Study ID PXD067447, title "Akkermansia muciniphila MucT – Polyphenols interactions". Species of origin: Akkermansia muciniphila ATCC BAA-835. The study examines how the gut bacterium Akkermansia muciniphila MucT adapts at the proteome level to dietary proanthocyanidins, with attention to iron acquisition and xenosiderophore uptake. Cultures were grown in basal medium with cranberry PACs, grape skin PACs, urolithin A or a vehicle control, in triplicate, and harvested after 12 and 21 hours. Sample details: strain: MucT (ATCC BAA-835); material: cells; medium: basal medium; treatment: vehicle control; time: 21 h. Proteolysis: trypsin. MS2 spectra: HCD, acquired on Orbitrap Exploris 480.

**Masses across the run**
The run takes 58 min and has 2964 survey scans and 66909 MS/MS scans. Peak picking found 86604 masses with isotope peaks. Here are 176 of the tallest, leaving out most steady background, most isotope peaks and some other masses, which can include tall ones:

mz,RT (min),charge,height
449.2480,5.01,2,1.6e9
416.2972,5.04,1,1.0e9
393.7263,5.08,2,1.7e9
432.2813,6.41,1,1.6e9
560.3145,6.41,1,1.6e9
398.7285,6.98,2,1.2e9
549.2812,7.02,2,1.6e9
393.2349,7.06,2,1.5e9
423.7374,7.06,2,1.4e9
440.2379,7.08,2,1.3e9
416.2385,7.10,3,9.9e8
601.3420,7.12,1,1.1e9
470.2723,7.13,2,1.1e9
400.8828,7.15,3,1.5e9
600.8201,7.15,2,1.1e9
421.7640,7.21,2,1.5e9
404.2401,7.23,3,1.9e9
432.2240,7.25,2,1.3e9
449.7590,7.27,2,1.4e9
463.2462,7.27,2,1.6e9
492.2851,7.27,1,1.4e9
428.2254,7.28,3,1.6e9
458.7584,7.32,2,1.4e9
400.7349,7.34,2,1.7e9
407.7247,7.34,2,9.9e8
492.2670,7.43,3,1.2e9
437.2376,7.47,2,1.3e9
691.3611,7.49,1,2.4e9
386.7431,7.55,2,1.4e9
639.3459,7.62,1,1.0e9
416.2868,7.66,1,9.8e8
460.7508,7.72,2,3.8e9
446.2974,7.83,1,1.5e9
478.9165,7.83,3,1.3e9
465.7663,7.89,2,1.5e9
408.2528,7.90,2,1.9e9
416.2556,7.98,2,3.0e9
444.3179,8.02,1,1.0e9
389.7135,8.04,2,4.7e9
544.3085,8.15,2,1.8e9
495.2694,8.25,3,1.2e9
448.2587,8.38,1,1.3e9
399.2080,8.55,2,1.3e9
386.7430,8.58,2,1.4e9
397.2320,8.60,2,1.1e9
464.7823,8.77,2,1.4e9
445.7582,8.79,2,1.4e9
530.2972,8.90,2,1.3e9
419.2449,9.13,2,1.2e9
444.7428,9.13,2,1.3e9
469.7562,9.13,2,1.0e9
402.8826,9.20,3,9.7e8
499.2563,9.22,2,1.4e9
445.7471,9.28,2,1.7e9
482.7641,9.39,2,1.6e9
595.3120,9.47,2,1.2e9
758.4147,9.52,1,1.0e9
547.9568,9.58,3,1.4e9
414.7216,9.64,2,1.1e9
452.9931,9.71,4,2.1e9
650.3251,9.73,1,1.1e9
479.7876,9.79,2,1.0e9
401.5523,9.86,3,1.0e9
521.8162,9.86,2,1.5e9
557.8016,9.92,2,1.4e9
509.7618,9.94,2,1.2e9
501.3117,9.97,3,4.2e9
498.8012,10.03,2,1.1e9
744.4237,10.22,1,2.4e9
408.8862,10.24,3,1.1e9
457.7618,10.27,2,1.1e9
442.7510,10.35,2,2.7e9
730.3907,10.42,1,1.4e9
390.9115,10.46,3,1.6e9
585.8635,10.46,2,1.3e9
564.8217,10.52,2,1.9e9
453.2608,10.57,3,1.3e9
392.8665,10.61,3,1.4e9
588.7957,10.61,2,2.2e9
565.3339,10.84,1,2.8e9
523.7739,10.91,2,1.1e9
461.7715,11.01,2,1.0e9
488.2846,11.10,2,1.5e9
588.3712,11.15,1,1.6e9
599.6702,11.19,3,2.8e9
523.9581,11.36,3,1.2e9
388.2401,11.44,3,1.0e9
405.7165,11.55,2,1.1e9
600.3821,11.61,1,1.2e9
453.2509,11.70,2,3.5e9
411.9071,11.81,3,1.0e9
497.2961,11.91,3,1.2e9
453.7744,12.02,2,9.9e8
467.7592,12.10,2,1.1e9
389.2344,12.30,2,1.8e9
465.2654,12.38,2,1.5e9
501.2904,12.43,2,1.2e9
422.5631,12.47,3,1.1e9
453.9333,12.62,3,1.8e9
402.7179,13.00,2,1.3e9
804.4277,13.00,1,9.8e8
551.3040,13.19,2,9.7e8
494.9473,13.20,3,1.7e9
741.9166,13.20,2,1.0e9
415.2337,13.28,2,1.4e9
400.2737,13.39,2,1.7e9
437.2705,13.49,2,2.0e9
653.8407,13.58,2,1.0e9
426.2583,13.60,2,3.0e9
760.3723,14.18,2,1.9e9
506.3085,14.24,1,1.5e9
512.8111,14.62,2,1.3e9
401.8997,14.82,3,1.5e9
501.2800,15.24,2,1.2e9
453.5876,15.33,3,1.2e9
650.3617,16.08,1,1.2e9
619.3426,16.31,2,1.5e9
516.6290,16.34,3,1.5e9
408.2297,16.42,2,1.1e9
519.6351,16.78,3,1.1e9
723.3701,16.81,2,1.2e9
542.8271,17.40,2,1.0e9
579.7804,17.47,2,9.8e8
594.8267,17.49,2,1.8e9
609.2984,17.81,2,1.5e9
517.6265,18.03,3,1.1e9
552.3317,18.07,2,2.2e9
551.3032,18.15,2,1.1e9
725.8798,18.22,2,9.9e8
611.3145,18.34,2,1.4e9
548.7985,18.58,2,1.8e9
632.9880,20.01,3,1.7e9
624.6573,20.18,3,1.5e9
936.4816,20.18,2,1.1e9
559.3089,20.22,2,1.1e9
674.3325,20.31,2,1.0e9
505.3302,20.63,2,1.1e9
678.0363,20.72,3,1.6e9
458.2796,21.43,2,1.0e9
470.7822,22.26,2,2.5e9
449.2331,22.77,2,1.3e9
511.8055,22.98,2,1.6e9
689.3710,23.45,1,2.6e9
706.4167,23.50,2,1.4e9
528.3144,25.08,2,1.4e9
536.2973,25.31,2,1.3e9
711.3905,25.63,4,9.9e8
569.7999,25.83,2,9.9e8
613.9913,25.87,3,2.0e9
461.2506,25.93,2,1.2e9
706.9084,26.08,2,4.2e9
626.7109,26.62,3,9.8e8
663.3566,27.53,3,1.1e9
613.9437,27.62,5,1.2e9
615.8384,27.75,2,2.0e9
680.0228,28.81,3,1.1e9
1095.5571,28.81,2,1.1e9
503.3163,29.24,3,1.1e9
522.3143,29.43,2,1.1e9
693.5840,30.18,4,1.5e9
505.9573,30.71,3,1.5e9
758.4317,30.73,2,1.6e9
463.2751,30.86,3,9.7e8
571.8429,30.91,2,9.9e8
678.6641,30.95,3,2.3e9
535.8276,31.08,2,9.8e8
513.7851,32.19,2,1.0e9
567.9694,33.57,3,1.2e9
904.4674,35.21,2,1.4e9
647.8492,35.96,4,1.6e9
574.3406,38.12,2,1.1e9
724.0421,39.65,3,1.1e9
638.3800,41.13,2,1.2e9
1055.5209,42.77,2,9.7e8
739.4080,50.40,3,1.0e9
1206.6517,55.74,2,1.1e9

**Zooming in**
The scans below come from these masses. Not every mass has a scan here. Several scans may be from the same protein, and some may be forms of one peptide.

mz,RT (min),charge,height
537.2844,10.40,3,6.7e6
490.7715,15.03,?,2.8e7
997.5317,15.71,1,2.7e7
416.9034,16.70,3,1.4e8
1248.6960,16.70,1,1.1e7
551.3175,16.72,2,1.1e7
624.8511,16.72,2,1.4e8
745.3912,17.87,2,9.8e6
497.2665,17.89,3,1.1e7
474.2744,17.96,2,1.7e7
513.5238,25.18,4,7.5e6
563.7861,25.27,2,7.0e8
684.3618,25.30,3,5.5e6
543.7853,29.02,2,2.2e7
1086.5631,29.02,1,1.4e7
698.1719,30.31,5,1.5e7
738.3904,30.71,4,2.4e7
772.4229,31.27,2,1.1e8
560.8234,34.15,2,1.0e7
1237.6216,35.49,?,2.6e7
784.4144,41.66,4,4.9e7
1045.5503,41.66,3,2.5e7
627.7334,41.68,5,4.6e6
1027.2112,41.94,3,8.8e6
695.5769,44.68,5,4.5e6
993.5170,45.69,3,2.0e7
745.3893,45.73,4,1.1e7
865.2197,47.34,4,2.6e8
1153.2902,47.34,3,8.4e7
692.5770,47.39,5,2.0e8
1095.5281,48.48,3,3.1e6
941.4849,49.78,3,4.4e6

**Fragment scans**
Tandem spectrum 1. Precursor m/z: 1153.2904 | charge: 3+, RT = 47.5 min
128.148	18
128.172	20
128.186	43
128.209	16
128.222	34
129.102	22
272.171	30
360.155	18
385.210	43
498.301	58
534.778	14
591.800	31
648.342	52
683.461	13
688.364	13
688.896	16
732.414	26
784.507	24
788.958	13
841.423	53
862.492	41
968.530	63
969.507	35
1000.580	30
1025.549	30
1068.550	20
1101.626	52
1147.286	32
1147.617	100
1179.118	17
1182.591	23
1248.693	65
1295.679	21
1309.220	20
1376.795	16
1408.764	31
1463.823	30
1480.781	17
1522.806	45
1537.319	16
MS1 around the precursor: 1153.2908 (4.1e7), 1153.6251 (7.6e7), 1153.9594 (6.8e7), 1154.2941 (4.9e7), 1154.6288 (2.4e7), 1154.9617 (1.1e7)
Interpretation: RLDIPMDQVNLLNPDFLSKFTSETGKILPR (prob. 0.99)
Source protein: Small ribosomal subunit protein bS18 (Amuc_0094, B2ULP5)
Peak identities:
272.171 → y2
683.461 → y6
784.507 → y7
1000.580 → y9
1101.626 → y10
1248.693 → y11
1376.795 → y12
688.896 → y12^2
1463.823 → y13
732.414 → y13^2
788.958 → y14^2
862.492 → y15^2
968.530 → y17^2
1025.549 → y18^2
1309.220 → y23^2
498.301 → b4
841.423 → b7
1068.550 → b9
534.778 → b9^2
1182.591 → b10
591.800 → b10^2
1295.679 → b11
648.342 → b11^2
1408.764 → b12
1522.806 → b13
1179.118 → b20^2
1147.286 → parent-18^3
1147.617 → parent-17^3
360.155 → int(PDF)
688.364 → int(PDFLSK)

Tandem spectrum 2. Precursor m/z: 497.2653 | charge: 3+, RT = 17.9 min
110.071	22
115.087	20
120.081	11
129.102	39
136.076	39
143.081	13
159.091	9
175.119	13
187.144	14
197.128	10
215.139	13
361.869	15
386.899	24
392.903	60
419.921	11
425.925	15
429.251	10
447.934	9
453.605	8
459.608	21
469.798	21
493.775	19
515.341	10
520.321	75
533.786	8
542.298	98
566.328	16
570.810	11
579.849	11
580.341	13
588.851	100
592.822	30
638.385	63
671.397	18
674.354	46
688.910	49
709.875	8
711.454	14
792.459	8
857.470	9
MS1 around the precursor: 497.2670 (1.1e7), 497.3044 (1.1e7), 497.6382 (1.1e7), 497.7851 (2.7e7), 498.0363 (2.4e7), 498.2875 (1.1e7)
Interpretation: AAYTPEQVDAIRR (prob. 0.99)
Source protein: Cytochrome c domain-containing protein (Amuc_1876, B2UN79)
Peak identities:
175.119 → y1
515.341 → y4
429.251 → y7^2
493.775 → y8^2
542.298 → y9^2
592.822 → y10^2
674.354 → y11^2
709.875 → y12^2
143.081 → b2
533.786 → y9-17^2
115.087 → a2
136.076 → immonium Y

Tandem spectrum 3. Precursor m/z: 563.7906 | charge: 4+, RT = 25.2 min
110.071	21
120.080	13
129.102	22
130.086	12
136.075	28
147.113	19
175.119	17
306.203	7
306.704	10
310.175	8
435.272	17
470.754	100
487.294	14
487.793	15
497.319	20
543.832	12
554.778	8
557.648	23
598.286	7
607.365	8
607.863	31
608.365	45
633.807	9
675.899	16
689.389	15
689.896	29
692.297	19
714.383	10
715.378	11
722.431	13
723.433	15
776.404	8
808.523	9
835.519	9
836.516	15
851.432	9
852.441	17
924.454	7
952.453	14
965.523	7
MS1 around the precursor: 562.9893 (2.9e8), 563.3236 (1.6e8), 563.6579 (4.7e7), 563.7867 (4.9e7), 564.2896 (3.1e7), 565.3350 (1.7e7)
Interpretation: YHKPTFVIAFDESGVGKGSGR (prob. 0.60)
Source protein: Single-stranded-DNA-specific exonuclease RecJ (Amuc_0051, B2ULA8), if the peptide is right
Peak identities:
175.119 → y1
598.286 → y12^2
633.807 → y13^2
110.071 → immonium H
120.080 → immonium F
136.075 → immonium Y
Likely co-fragmented peptide: LRLNPQIHLQYYK (3+), giving y1 147.113, y2 310.175, b4 497.319, y5 714.383, b6 722.431, b7 835.519

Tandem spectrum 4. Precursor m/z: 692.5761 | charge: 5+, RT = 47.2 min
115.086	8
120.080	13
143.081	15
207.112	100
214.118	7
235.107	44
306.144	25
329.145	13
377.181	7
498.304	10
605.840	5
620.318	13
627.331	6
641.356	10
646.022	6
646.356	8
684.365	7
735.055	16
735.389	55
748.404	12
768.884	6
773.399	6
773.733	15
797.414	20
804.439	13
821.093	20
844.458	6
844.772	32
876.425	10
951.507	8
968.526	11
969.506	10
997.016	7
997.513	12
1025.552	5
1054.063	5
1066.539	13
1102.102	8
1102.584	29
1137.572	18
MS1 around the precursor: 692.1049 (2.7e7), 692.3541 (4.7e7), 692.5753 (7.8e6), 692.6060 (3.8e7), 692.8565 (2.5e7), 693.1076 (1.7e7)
Interpretation: RLDIPMDQVDLLNPDFLSKFTSETGKILPR (prob. 0.60)
Source protein: Small ribosomal subunit protein bS18 (Amuc_0094, B2ULP5) (or a close relative), if the peptide is right
Peak identities:
968.526 → y17^2
646.022 → y17^3
1025.552 → y18^2
498.304 → b4
120.080 → immonium F
646.356 → y17^3+i
Likely co-fragmented peptide: SFAAADPLTDKIGQNVADFLAADMKR (4+), giving b2 235.107, b3 306.144, b4 377.181, y5 620.318, y7 804.439, y8 951.507, y9 1066.539, y10 1137.572

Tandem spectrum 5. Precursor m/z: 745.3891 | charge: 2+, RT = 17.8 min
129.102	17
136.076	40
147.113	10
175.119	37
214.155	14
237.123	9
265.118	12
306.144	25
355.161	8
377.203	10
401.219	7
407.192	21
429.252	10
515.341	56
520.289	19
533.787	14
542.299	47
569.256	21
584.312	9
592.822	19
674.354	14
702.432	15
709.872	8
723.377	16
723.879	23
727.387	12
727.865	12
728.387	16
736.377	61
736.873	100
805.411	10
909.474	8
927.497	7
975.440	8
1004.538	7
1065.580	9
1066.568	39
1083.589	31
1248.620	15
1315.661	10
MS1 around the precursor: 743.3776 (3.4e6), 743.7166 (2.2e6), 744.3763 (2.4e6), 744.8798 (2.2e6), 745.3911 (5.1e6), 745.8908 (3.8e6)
The same neutral mass as scan 2, in a different charge state and at about the same time. The peaks in common include scan 2's y1, y4, y7^2, y9^2, y10^2, y11^2 and y12^2.
Interpretation: AAYTPEQVDAIRR (prob. 0.99)
Source protein: Cytochrome c domain-containing protein (Amuc_1876, B2UN79)
Peak identities:
175.119 → y1
515.341 → y4
429.252 → y7^2
1083.589 → y9
542.299 → y9^2
592.822 → y10^2
674.354 → y11^2
709.872 → y12^2
306.144 → b3
407.192 → b4
975.440 → b9
1315.661 → b12
1065.580 → y9-18
1066.568 → y9-17
533.787 → y9-17^2
584.312 → y10-17^2
736.873 → parent-17^2
237.123 → int(YT-28)
265.118 → int(YT)
355.161 → int(PEQ)
569.256 → int(PEQVD)
136.076 → immonium Y

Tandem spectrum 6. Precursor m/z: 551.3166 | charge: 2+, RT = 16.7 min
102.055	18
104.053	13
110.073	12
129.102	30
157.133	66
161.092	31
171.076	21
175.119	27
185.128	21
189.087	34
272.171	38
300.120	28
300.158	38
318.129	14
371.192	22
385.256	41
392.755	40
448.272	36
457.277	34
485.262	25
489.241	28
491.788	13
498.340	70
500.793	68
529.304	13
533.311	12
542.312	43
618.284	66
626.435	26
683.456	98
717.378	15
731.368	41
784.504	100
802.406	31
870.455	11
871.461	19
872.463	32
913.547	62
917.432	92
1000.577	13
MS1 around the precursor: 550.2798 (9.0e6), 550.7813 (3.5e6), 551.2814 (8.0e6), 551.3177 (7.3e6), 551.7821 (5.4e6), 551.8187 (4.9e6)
Compared with scan 1, this peptide measures about 2356.23 Da lighter. The peaks in common include scan 1's y2, y6, y7 and y9.
Interpretation: TSETGKILPR (prob. 0.99)
Source protein: Small ribosomal subunit protein bS18 (Amuc_0094, B2ULP5)
Peak identities:
175.119 → y1
272.171 → y2
385.256 → y3
498.340 → y4
626.435 → y5
683.456 → y6
784.504 → y7
392.755 → y7^2
913.547 → y8
457.277 → y8^2
1000.577 → y9
500.793 → y9^2
189.087 → b2
318.129 → b3
717.378 → b7
448.272 → y8-18^2
491.788 → y9-18^2
171.076 → b2-18
300.120 → b3-18
161.092 → a2
542.312 → parent-18^2
102.055 → immonium E

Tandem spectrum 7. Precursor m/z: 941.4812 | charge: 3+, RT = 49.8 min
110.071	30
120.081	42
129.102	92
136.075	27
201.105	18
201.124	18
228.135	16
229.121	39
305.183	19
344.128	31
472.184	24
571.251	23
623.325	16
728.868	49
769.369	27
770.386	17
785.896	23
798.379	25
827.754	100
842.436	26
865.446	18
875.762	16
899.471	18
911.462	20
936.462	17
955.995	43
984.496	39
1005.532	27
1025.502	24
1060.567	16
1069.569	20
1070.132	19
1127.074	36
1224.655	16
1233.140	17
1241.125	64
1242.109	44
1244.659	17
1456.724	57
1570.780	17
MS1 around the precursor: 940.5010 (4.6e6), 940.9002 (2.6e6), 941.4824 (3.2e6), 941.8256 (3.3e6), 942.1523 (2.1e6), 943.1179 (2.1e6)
Interpretation: LDIPMDQVNLLNPDFLSKFTSETGK (prob. 0.99)
Source protein: Small ribosomal subunit protein bS18 (Amuc_0094, B2ULP5)
Peak identities:
305.183 → y3
769.369 → y7
984.496 → y9
1244.659 → y11
1456.724 → y13
728.868 → y13^2
1570.780 → y14
785.896 → y14^2
842.436 → y15^2
955.995 → y17^2
1005.532 → y18^2
1069.569 → y19^2
1127.074 → y20^2
1241.125 → y22^2
827.754 → y22^3
865.446 → y23^3
229.121 → b2
129.102 → y1-18
1060.567 → y19-18^2
201.124 → a2
228.135 → int(QV)
344.128 → int(PMD)
472.184 → int(PMDQ)
120.081 → immonium F

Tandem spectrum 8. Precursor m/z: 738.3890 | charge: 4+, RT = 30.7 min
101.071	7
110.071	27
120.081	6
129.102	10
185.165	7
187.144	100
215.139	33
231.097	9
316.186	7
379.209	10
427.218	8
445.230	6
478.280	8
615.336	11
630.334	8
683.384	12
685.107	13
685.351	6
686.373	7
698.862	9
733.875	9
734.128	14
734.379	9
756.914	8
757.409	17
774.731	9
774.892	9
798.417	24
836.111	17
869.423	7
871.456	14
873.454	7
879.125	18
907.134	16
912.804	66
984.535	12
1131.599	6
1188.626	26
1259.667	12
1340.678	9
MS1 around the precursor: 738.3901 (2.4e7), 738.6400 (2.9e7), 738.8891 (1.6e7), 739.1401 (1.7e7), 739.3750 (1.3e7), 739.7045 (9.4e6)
Interpretation: TLTEIAGIRPSDSVNHAGFLNAAHVGFR (prob. 0.99)
Source protein: Single-stranded-DNA-specific exonuclease RecJ (Amuc_0051, B2ULA8)
Peak identities:
379.209 → y3
478.280 → y4
615.336 → y5
757.409 → y7
871.456 → y8
984.535 → y9
1131.599 → y10
1188.626 → y11
1259.667 → y12
630.334 → y12^2
698.862 → y13^2
774.731 → y22^3
798.417 → y23^3
836.111 → y24^3
879.125 → y25^3
912.804 → y26^3
215.139 → b2
316.186 → b3
445.230 → b4
686.373 → b7
427.218 → b4-18
873.454 → b17-17^2
187.144 → a2
733.875 → parent-18^4
734.128 → parent-17^4
231.097 → int(TE)
110.071 → immonium H
120.081 → immonium F
734.379 → parent-17^4+i

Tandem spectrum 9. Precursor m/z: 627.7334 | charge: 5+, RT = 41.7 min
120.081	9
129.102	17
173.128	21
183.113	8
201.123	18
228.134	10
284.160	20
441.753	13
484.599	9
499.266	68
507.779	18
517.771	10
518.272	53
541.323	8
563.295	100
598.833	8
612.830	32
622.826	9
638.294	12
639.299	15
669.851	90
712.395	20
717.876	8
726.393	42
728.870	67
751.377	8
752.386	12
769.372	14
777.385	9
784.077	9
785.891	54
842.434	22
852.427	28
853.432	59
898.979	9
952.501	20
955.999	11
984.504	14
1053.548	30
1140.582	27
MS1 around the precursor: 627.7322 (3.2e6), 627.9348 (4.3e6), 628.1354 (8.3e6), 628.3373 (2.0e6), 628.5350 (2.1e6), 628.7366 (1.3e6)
Against scan 7, this peptide measures about 312.21 Da heavier. The peaks in common include that scan's y7, y9, y13^2, y14^2, y15^2 and y17^2. Shifted by that mass: that scan's b2 to 541.323 (b4 here).
Interpretation: RRLDIPMDQVNLLNPDFLSKFTSETGK (prob. 0.90)
Source protein: Small ribosomal subunit protein bS18 (Amuc_0094, B2ULP5)
Peak identities:
769.372 → y7
984.504 → y9
622.826 → y11^2
728.870 → y13^2
785.891 → y14^2
842.434 → y15^2
898.979 → y16^2
955.999 → y17^2
541.323 → b4
441.753 → b7^2
499.266 → b8^2
563.295 → b9^2
612.830 → b10^2
669.851 → b11^2
726.393 → b12^2
484.599 → b12^3
129.102 → y1-18
777.385 → y14-17^2
717.876 → b12-17^2
173.128 → int(LS-28)
183.113 → int(LS-18)
201.123 → int(LS)
228.134 → int(QV)
120.081 → immonium F

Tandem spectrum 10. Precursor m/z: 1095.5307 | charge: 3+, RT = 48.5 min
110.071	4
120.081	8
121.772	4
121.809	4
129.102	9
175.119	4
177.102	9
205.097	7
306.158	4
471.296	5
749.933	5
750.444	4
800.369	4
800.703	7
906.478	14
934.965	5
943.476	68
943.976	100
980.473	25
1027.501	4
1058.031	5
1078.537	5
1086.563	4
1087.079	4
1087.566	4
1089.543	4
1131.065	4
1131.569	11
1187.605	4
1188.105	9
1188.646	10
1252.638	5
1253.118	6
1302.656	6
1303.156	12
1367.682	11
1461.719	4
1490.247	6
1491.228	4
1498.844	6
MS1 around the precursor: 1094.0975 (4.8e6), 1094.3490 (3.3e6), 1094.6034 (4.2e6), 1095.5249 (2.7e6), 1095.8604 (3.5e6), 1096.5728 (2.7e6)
Interpretation: GFTGGMETELFLDPRLSHLSDPFLMGEMR at M+1 (prob. 0.90)
Source protein: Single-stranded-DNA-specific exonuclease RecJ (Amuc_0051, B2ULA8)
Peak identities:
175.119 → y1
306.158 → y2
980.473 → y8
943.476 → y16^2
1131.065 → y19^2
1187.605 → y20^2
1302.656 → y22^2
205.097 → b2
934.965 → y16-17^2
177.102 → a2
110.071 → immonium H
120.081 → immonium F
943.976 → y16^2+i
1131.569 → y19^2+i
1188.105 → y20^2+i
1303.156 → y22^2+i

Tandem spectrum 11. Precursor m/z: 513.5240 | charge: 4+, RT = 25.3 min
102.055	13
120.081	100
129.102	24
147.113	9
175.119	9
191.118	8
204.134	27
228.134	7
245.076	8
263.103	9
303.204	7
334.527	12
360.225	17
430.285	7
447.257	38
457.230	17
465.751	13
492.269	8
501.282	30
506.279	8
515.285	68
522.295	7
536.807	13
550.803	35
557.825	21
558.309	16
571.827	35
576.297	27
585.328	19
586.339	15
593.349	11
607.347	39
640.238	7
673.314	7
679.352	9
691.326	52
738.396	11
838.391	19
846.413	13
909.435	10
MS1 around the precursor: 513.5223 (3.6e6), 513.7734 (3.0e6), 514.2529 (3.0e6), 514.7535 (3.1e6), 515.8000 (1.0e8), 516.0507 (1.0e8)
Interpretation: RYHKPTFVIAFDESGVGK (prob. 0.99)
Source protein: Single-stranded-DNA-specific exonuclease RecJ (Amuc_0051, B2ULA8)
Peak identities:
147.113 → y1
204.134 → y2
303.204 → y3
360.225 → y4
447.257 → y5
576.297 → y6
691.326 → y7
838.391 → y8
909.435 → y9
457.230 → b3
585.328 → b4
228.134 → b5^3
465.751 → b7^2
515.285 → b8^2
571.827 → b9^2
607.347 → b10^2
738.396 → b12^2
129.102 → y1-18
673.314 → y7-18
506.279 → b8-18^2
245.076 → int(DE)
263.103 → int(FD)
102.055 → immonium E
120.081 → immonium F

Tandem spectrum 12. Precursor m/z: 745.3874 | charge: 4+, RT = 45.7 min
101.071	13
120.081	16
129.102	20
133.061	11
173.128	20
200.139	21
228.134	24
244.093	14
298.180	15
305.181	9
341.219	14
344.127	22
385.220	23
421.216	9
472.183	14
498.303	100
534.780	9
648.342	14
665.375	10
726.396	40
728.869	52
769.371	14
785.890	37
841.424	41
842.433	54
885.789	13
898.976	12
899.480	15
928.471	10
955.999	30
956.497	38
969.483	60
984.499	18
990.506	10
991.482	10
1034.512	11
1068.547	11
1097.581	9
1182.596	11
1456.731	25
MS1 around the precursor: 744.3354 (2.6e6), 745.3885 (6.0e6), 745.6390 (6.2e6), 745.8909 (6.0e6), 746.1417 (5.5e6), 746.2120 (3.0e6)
Against scan 7, the neutral mass is about 156.10 Da heavier. Recurring here: scan 7's y3, y7, y9, y13, y13^2, y14^2, y15^2 and y17^2. Moved by the same mass: that scan's b2 to 385.220 (b3 here).
Interpretation: RLDIPMDQVNLLNPDFLSKFTSETGK (prob. 0.99)
Source protein: Small ribosomal subunit protein bS18 (Amuc_0094, B2ULP5)
Peak identities:
305.181 → y3
769.371 → y7
984.499 → y9
1097.581 → y10
1456.731 → y13
728.869 → y13^2
785.890 → y14^2
842.433 → y15^2
898.976 → y16^2
955.999 → y17^2
385.220 → b3
498.303 → b4
298.180 → b5^2
726.396 → b6
841.424 → b7
421.216 → b7^2
969.483 → b8
1068.547 → b9
534.780 → b9^2
1182.596 → b10
648.342 → b11^2
129.102 → y1-18
200.139 → int(QV-28)
228.134 → int(QV)
244.093 → int(DQ)
341.219 → int(NLL)
344.127 → int(PMD)
472.183 → int(PMDQ)
101.071 → immonium Q
120.081 → immonium F
899.480 → y16^2+i
956.497 → y17^2+i

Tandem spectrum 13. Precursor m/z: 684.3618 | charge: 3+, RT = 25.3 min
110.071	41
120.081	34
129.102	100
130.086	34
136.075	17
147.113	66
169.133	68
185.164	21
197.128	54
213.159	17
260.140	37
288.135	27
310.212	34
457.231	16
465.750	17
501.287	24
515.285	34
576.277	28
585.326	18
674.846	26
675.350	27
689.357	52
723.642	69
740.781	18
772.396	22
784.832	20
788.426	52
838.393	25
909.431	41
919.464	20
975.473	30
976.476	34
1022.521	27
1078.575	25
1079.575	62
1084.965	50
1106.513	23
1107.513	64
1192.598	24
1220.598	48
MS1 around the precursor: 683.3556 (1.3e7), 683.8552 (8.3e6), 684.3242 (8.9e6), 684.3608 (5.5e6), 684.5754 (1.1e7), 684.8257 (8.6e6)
The same neutral mass as scan 11, at another charge and at about the same time. Shared peaks include scan 11's b3, b4, b7^2, b8^2, y1, y8 and y9.
Interpretation: RYHKPTFVIAFDESGVGK (prob. 0.90)
Source protein: Single-stranded-DNA-specific exonuclease RecJ (Amuc_0051, B2ULA8)
Peak identities:
147.113 → y1
838.393 → y8
909.431 → y9
1022.521 → y10
457.231 → b3
585.326 → b4
465.750 → b7^2
515.285 → b8^2
129.102 → y1-18
130.086 → y1-17
110.071 → immonium H
120.081 → immonium F
136.075 → immonium Y

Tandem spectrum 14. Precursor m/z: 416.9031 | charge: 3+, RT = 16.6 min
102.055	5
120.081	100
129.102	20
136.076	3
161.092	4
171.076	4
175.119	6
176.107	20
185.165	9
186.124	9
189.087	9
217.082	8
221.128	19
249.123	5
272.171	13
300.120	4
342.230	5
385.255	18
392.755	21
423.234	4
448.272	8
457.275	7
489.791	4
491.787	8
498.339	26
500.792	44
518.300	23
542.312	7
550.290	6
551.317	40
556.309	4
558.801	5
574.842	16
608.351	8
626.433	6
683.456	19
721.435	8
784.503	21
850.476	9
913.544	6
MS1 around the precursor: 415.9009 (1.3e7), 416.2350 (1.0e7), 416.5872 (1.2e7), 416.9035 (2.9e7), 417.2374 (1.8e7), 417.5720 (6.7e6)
Relative to scan 6, the neutral mass is about 147.07 Da heavier. The two peak together, so the shorter may have broken off the longer in the ion source. Recurring here: scan 6's y4, y5, y6, y7, y7^2, y8, y8^2 and y9^2.
Interpretation: FTSETGKILPR (prob. 0.99)
Source protein: Small ribosomal subunit protein bS18 (Amuc_0094, B2ULP5)
Peak identities:
175.119 → y1
272.171 → y2
385.255 → y3
498.339 → y4
626.433 → y5
683.456 → y6
342.230 → y6^2
784.503 → y7
392.755 → y7^2
913.544 → y8
457.275 → y8^2
500.792 → y9^2
551.317 → y10^2
249.123 → b2
448.272 → y8-18^2
491.787 → y9-18^2
542.312 → y10-18^2
221.128 → a2
161.092 → int(TS-28)
171.076 → int(TS-18)
186.124 → int(GK)
189.087 → int(TS)
217.082 → int(SE)
102.055 → immonium E
120.081 → immonium F
Likely co-fragmented peptide: VLGKELGKFTR (3+), giving y3 423.234, y5 608.351, y6 721.435, y7 850.476

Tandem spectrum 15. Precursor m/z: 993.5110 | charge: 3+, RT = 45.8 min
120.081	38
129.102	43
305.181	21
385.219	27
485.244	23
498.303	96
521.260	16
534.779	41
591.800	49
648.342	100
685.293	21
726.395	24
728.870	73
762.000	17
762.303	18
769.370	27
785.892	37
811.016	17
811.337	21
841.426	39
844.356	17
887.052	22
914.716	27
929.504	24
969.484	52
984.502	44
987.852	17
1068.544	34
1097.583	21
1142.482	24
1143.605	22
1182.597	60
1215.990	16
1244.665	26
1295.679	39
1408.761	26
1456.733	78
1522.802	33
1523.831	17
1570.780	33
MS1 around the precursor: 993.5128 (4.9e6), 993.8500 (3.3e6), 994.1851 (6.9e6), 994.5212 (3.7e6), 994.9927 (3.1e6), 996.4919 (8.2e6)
Same neutral mass as scan 12, in a different charge state and at about the same time. Recurring here: scan 12's b11^2, y3, y7, y9, y10, y13, y13^2 and y14^2.
Interpretation: RLDIPMDQVNLLNPDFLSKFTSETGK (prob. 0.99)
Source protein: Small ribosomal subunit protein bS18 (Amuc_0094, B2ULP5)
Peak identities:
305.181 → y3
521.260 → y5
769.370 → y7
984.502 → y9
1097.583 → y10
1244.665 → y11
1456.733 → y13
728.870 → y13^2
1570.780 → y14
785.892 → y14^2
385.219 → b3
498.303 → b4
726.395 → b6
841.426 → b7
969.484 → b8
485.244 → b8^2
1068.544 → b9
534.779 → b9^2
1182.597 → b10
591.800 → b10^2
1295.679 → b11
648.342 → b11^2
1408.761 → b12
1522.802 → b13
129.102 → y1-18
685.293 → int(PMDQVN)
120.081 → immonium F

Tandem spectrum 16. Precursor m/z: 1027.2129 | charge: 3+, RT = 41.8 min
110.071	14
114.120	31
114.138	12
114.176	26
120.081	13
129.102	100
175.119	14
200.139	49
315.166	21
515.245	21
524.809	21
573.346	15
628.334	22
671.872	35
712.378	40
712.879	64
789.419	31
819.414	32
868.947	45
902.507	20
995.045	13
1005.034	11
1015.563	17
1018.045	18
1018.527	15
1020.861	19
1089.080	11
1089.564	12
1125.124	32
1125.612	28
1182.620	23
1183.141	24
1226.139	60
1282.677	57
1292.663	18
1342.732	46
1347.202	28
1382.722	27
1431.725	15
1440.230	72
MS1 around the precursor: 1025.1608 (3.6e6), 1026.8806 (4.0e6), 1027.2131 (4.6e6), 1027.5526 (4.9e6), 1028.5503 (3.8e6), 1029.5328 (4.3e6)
Interpretation: no reliable match

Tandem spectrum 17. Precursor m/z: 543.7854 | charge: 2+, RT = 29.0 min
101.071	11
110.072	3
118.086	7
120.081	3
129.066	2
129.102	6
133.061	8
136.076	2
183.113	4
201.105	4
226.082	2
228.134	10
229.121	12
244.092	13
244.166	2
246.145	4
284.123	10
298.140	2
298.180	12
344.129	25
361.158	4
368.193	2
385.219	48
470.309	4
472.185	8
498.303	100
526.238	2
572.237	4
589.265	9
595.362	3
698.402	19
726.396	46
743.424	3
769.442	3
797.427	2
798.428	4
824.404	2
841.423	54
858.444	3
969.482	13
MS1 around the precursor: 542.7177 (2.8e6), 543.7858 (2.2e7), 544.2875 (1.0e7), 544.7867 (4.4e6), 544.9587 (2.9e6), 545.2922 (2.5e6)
Compared with scan 15, the neutral mass is about 1891.95 Da lighter. Recurring here: scan 15's b3, b4, b6, b7 and b8.
Interpretation: RLDIPMDQV (prob. 0.99)
Source protein: Small ribosomal subunit protein bS18 (Amuc_0094, B2ULP5)
Peak identities:
118.086 → y1
246.145 → y2
589.265 → y5
385.219 → b3
498.303 → b4
595.362 → b5
298.180 → b5^2
726.396 → b6
841.423 → b7
969.482 → b8
228.134 → y2-18
229.121 → y2-17
572.237 → y5-17
368.193 → b3-17
824.404 → b7-17
470.309 → a4
698.402 → a6
244.092 → int(DQ)
344.129 → int(PMD)
472.185 → int(PMDQ)
101.071 → immonium Q

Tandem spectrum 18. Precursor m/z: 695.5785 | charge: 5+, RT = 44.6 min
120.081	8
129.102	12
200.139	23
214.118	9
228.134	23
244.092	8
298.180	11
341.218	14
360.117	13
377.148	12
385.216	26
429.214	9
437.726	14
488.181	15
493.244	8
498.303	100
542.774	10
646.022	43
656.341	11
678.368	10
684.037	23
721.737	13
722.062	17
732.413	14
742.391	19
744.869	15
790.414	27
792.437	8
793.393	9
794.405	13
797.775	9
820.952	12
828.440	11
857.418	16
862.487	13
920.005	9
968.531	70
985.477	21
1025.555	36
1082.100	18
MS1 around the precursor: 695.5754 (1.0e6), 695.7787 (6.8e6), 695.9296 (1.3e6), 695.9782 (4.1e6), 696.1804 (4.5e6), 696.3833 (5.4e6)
Against scan 1, this peptide measures about 16.01 Da heavier. The peaks in common include scan 1's b4, y13^2, y15^2, y17^2 and y18^2. Shifted by that mass, divided by the ion's charge: scan 1's b7 to 857.418, b9^2 to 542.774, b11^2 to 656.341.
Interpretation: RLDIPM(ox)DQVNLLNPDFLSKFTSETGKILPR (prob. 0.90)
Source protein: Small ribosomal subunit protein bS18 (Amuc_0094, B2ULP5)
Peak identities:
732.413 → y13^2
862.487 → y15^2
920.005 → y16^2
968.531 → y17^2
646.022 → y17^3
1025.555 → y18^2
684.037 → y18^3
1082.100 → y19^2
721.737 → y19^3
385.216 → b3
498.303 → b4
298.180 → b5^2
742.391 → b6
857.418 → b7
429.214 → b7^2
985.477 → b8
493.244 → b8^2
542.774 → b9^2
656.341 → b11^2
200.139 → int(QV-28)
214.118 → int(VN)
228.134 → int(QV)
244.092 → int(DQ)
341.218 → int(NLL)
488.181 → int(PM(ox)DQ)
120.081 → immonium F

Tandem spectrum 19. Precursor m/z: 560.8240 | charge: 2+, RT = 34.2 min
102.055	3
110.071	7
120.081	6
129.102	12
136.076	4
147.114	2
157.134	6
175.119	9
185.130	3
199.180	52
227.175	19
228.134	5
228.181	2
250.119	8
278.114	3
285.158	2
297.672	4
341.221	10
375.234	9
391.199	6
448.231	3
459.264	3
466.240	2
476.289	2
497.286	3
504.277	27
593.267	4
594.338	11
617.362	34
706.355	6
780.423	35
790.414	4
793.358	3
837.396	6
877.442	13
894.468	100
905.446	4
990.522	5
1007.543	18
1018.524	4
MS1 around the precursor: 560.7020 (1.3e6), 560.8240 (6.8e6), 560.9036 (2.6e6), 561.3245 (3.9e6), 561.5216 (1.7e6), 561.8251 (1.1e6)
Interpretation: LLNYLESLR (prob. 0.99)
Source protein: Cytochrome c domain-containing protein (Amuc_1876, B2UN79)
Peak identities:
175.119 → y1
375.234 → y3
780.423 → y6
894.468 → y7
1007.543 → y8
227.175 → b2
341.221 → b3
504.277 → b4
617.362 → b5
877.442 → y7-17
990.522 → y8-17
199.180 → a2
228.134 → int(LN)
250.119 → int(NY-28)
278.114 → int(NY)
391.199 → int(LNY)
102.055 → immonium E
136.076 → immonium Y
228.181 → b2+i

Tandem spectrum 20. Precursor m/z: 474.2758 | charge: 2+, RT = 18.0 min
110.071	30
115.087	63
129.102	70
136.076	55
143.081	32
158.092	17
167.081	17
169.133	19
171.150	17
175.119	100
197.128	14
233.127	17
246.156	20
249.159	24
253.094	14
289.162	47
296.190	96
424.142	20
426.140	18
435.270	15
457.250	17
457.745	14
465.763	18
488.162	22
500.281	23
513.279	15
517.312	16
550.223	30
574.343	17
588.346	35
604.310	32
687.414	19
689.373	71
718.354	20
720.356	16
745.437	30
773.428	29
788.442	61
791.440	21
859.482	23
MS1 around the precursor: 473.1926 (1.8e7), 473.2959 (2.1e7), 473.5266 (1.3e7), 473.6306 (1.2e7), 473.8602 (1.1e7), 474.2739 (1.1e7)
Interpretation: AAVDRIFR (prob. 0.98)
Source protein: Single-stranded-DNA-specific exonuclease RecJ (Amuc_0051, B2ULA8)
Peak identities:
175.119 → y1
435.270 → y3
296.190 → y4^2
143.081 → b2
513.279 → b5
773.428 → b7
158.092 → y1-17
574.343 → y4-17
689.373 → y5-17
788.442 → y6-17
859.482 → y7-17
115.087 → a2
745.437 → a7
465.763 → parent-17^2

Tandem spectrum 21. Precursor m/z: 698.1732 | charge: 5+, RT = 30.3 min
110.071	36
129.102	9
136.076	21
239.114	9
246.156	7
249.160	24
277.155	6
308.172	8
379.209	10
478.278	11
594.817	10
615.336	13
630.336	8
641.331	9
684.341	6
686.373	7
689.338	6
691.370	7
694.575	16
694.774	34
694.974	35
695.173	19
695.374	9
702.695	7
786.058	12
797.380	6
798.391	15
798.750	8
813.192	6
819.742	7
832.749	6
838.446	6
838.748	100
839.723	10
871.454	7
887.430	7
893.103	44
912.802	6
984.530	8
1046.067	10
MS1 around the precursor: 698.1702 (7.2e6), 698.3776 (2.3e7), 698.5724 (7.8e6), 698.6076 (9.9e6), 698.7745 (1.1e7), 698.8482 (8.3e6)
Relative to scan 8, this peptide measures about 536.30 Da heavier. The peaks in common include scan 8's y3, y4, y5, y8, y9, y12^2 and y26^3.
Interpretation: HTGLKTLTEIAGIRPSDSVNHAGFLNAAHVGFR (prob. 0.90)
Source protein: Single-stranded-DNA-specific exonuclease RecJ (Amuc_0051, B2ULA8)
Peak identities:
379.209 → y3
478.278 → y4
615.336 → y5
308.172 → y5^2
686.373 → y6
871.454 → y8
984.530 → y9
594.817 → y11^2
630.336 → y12^2
912.802 → y26^3
239.114 → b2
1046.067 → b20^2
694.575 → parent-18^5
694.774 → parent-17^5
110.071 → immonium H
694.974 → parent-17^5+i
695.173 → parent-17^5+2i
695.374 → parent-17^5+3i

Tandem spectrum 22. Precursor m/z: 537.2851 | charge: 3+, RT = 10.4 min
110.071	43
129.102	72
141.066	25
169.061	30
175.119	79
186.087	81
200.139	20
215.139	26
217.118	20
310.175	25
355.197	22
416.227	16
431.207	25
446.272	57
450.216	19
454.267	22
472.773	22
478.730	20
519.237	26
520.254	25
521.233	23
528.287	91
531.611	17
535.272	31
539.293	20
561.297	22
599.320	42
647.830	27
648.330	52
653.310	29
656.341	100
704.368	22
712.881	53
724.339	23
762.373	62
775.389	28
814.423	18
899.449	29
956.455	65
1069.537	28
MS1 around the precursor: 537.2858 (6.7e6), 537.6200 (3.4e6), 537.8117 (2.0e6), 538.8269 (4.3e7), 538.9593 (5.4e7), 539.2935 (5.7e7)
Interpretation: ANINKLGHNSDTGIR (prob. 0.99)
Source protein: AI-2E family transporter (Amuc_0719, B2UQ21)
Peak identities:
175.119 → y1
446.272 → y4
561.297 → y5
648.330 → y6
762.373 → y7
450.216 → y8^2
956.455 → y9
478.730 → y9^2
1069.537 → y10
535.272 → y10^2
599.320 → y11^2
656.341 → y12^2
712.881 → y13^2
186.087 → b2
647.830 → y12-17^2
704.368 → y13-17^2
169.061 → b2-17
416.227 → b8-17^2
653.310 → b13-17^2
531.611 → parent-17^3
110.071 → immonium H

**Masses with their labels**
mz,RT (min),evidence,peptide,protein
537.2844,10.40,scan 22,ANINKLGHNSDTGIR,AI-2E family transporter (B2UQ21)
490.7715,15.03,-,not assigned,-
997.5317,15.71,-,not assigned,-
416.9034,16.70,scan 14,FTSETGKILPR,Small ribosomal subunit protein bS18 (B2ULP5)
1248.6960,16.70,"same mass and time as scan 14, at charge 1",FTSETGKILPR,Small ribosomal subunit protein bS18 (B2ULP5)
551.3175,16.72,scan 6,TSETGKILPR,Small ribosomal subunit protein bS18 (B2ULP5)
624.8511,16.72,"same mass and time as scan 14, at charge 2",FTSETGKILPR,Small ribosomal subunit protein bS18 (B2ULP5)
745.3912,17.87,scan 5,AAYTPEQVDAIRR,Cytochrome c domain-containing protein (B2UN79)
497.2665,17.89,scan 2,AAYTPEQVDAIRR,Cytochrome c domain-containing protein (B2UN79)
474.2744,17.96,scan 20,AAVDRIFR,Single-stranded-DNA-specific exonuclease RecJ (B2ULA8)
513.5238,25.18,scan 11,RYHKPTFVIAFDESGVGK,Single-stranded-DNA-specific exonuclease RecJ (B2ULA8)
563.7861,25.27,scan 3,YHKPTFVIAFDESGVGKGSGR (uncertain),"Single-stranded-DNA-specific exonuclease RecJ (B2ULA8), if the peptide is right"
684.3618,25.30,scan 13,RYHKPTFVIAFDESGVGK,Single-stranded-DNA-specific exonuclease RecJ (B2ULA8)
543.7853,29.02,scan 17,RLDIPMDQV,Small ribosomal subunit protein bS18 (B2ULP5)
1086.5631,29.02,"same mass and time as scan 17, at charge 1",RLDIPMDQV,Small ribosomal subunit protein bS18 (B2ULP5)
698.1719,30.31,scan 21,HTGLKTLTEIAGIRPSDSVNHAGFLNAAHVGFR,Single-stranded-DNA-specific exonuclease RecJ (B2ULA8)
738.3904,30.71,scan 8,TLTEIAGIRPSDSVNHAGFLNAAHVGFR,Single-stranded-DNA-specific exonuclease RecJ (B2ULA8)
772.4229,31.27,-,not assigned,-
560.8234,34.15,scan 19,LLNYLESLR,Cytochrome c domain-containing protein (B2UN79)
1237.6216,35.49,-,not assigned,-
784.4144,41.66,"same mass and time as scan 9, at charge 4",RRLDIPMDQVNLLNPDFLSKFTSETGK,Small ribosomal subunit protein bS18 (B2ULP5)
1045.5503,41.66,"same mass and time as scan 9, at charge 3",RRLDIPMDQVNLLNPDFLSKFTSETGK,Small ribosomal subunit protein bS18 (B2ULP5)
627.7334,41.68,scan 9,RRLDIPMDQVNLLNPDFLSKFTSETGK,Small ribosomal subunit protein bS18 (B2ULP5)
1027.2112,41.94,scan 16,not assigned,-
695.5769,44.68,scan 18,RLDIPM(ox)DQVNLLNPDFLSKFTSETGKILPR,Small ribosomal subunit protein bS18 (B2ULP5)
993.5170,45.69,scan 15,RLDIPMDQVNLLNPDFLSKFTSETGK,Small ribosomal subunit protein bS18 (B2ULP5)
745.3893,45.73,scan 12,RLDIPMDQVNLLNPDFLSKFTSETGK,Small ribosomal subunit protein bS18 (B2ULP5)
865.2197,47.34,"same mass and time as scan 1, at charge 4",RLDIPMDQVNLLNPDFLSKFTSETGKILPR,Small ribosomal subunit protein bS18 (B2ULP5)
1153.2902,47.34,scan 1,RLDIPMDQVNLLNPDFLSKFTSETGKILPR,Small ribosomal subunit protein bS18 (B2ULP5)
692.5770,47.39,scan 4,RLDIPMDQVDLLNPDFLSKFTSETGKILPR (uncertain),"Small ribosomal subunit protein bS18 (B2ULP5) (or a close relative), if the peptide is right"
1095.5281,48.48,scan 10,GFTGGMETELFLDPRLSHLSDPFLMGEMR at M+1,Single-stranded-DNA-specific exonuclease RecJ (B2ULA8)
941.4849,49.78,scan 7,LDIPMDQVNLLNPDFLSKFTSETGK,Small ribosomal subunit protein bS18 (B2ULP5)

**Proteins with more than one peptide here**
- Scans 1, 6, 7, 9, 12, 14, 15, 17 and 18: 7 peptides of Small ribosomal subunit protein bS18 (Amuc_0094, B2ULP5). These scans cover residues 24-54 of its 81 residues. Scan 4 may belong here too.
- Scans 2, 5 and 19: 2 peptides of Cytochrome c domain-containing protein (Amuc_1876, B2UN79). These scans cover residues 614-622 and 761-773 of its 775 residues.
- Scans 8, 10, 11, 13, 20 and 21: 5 peptides of Single-stranded-DNA-specific exonuclease RecJ (Amuc_0051, B2ULA8). These scans cover residues 39-75, 262-294 and 386-403 of its 579 residues. Scan 3 may belong here too.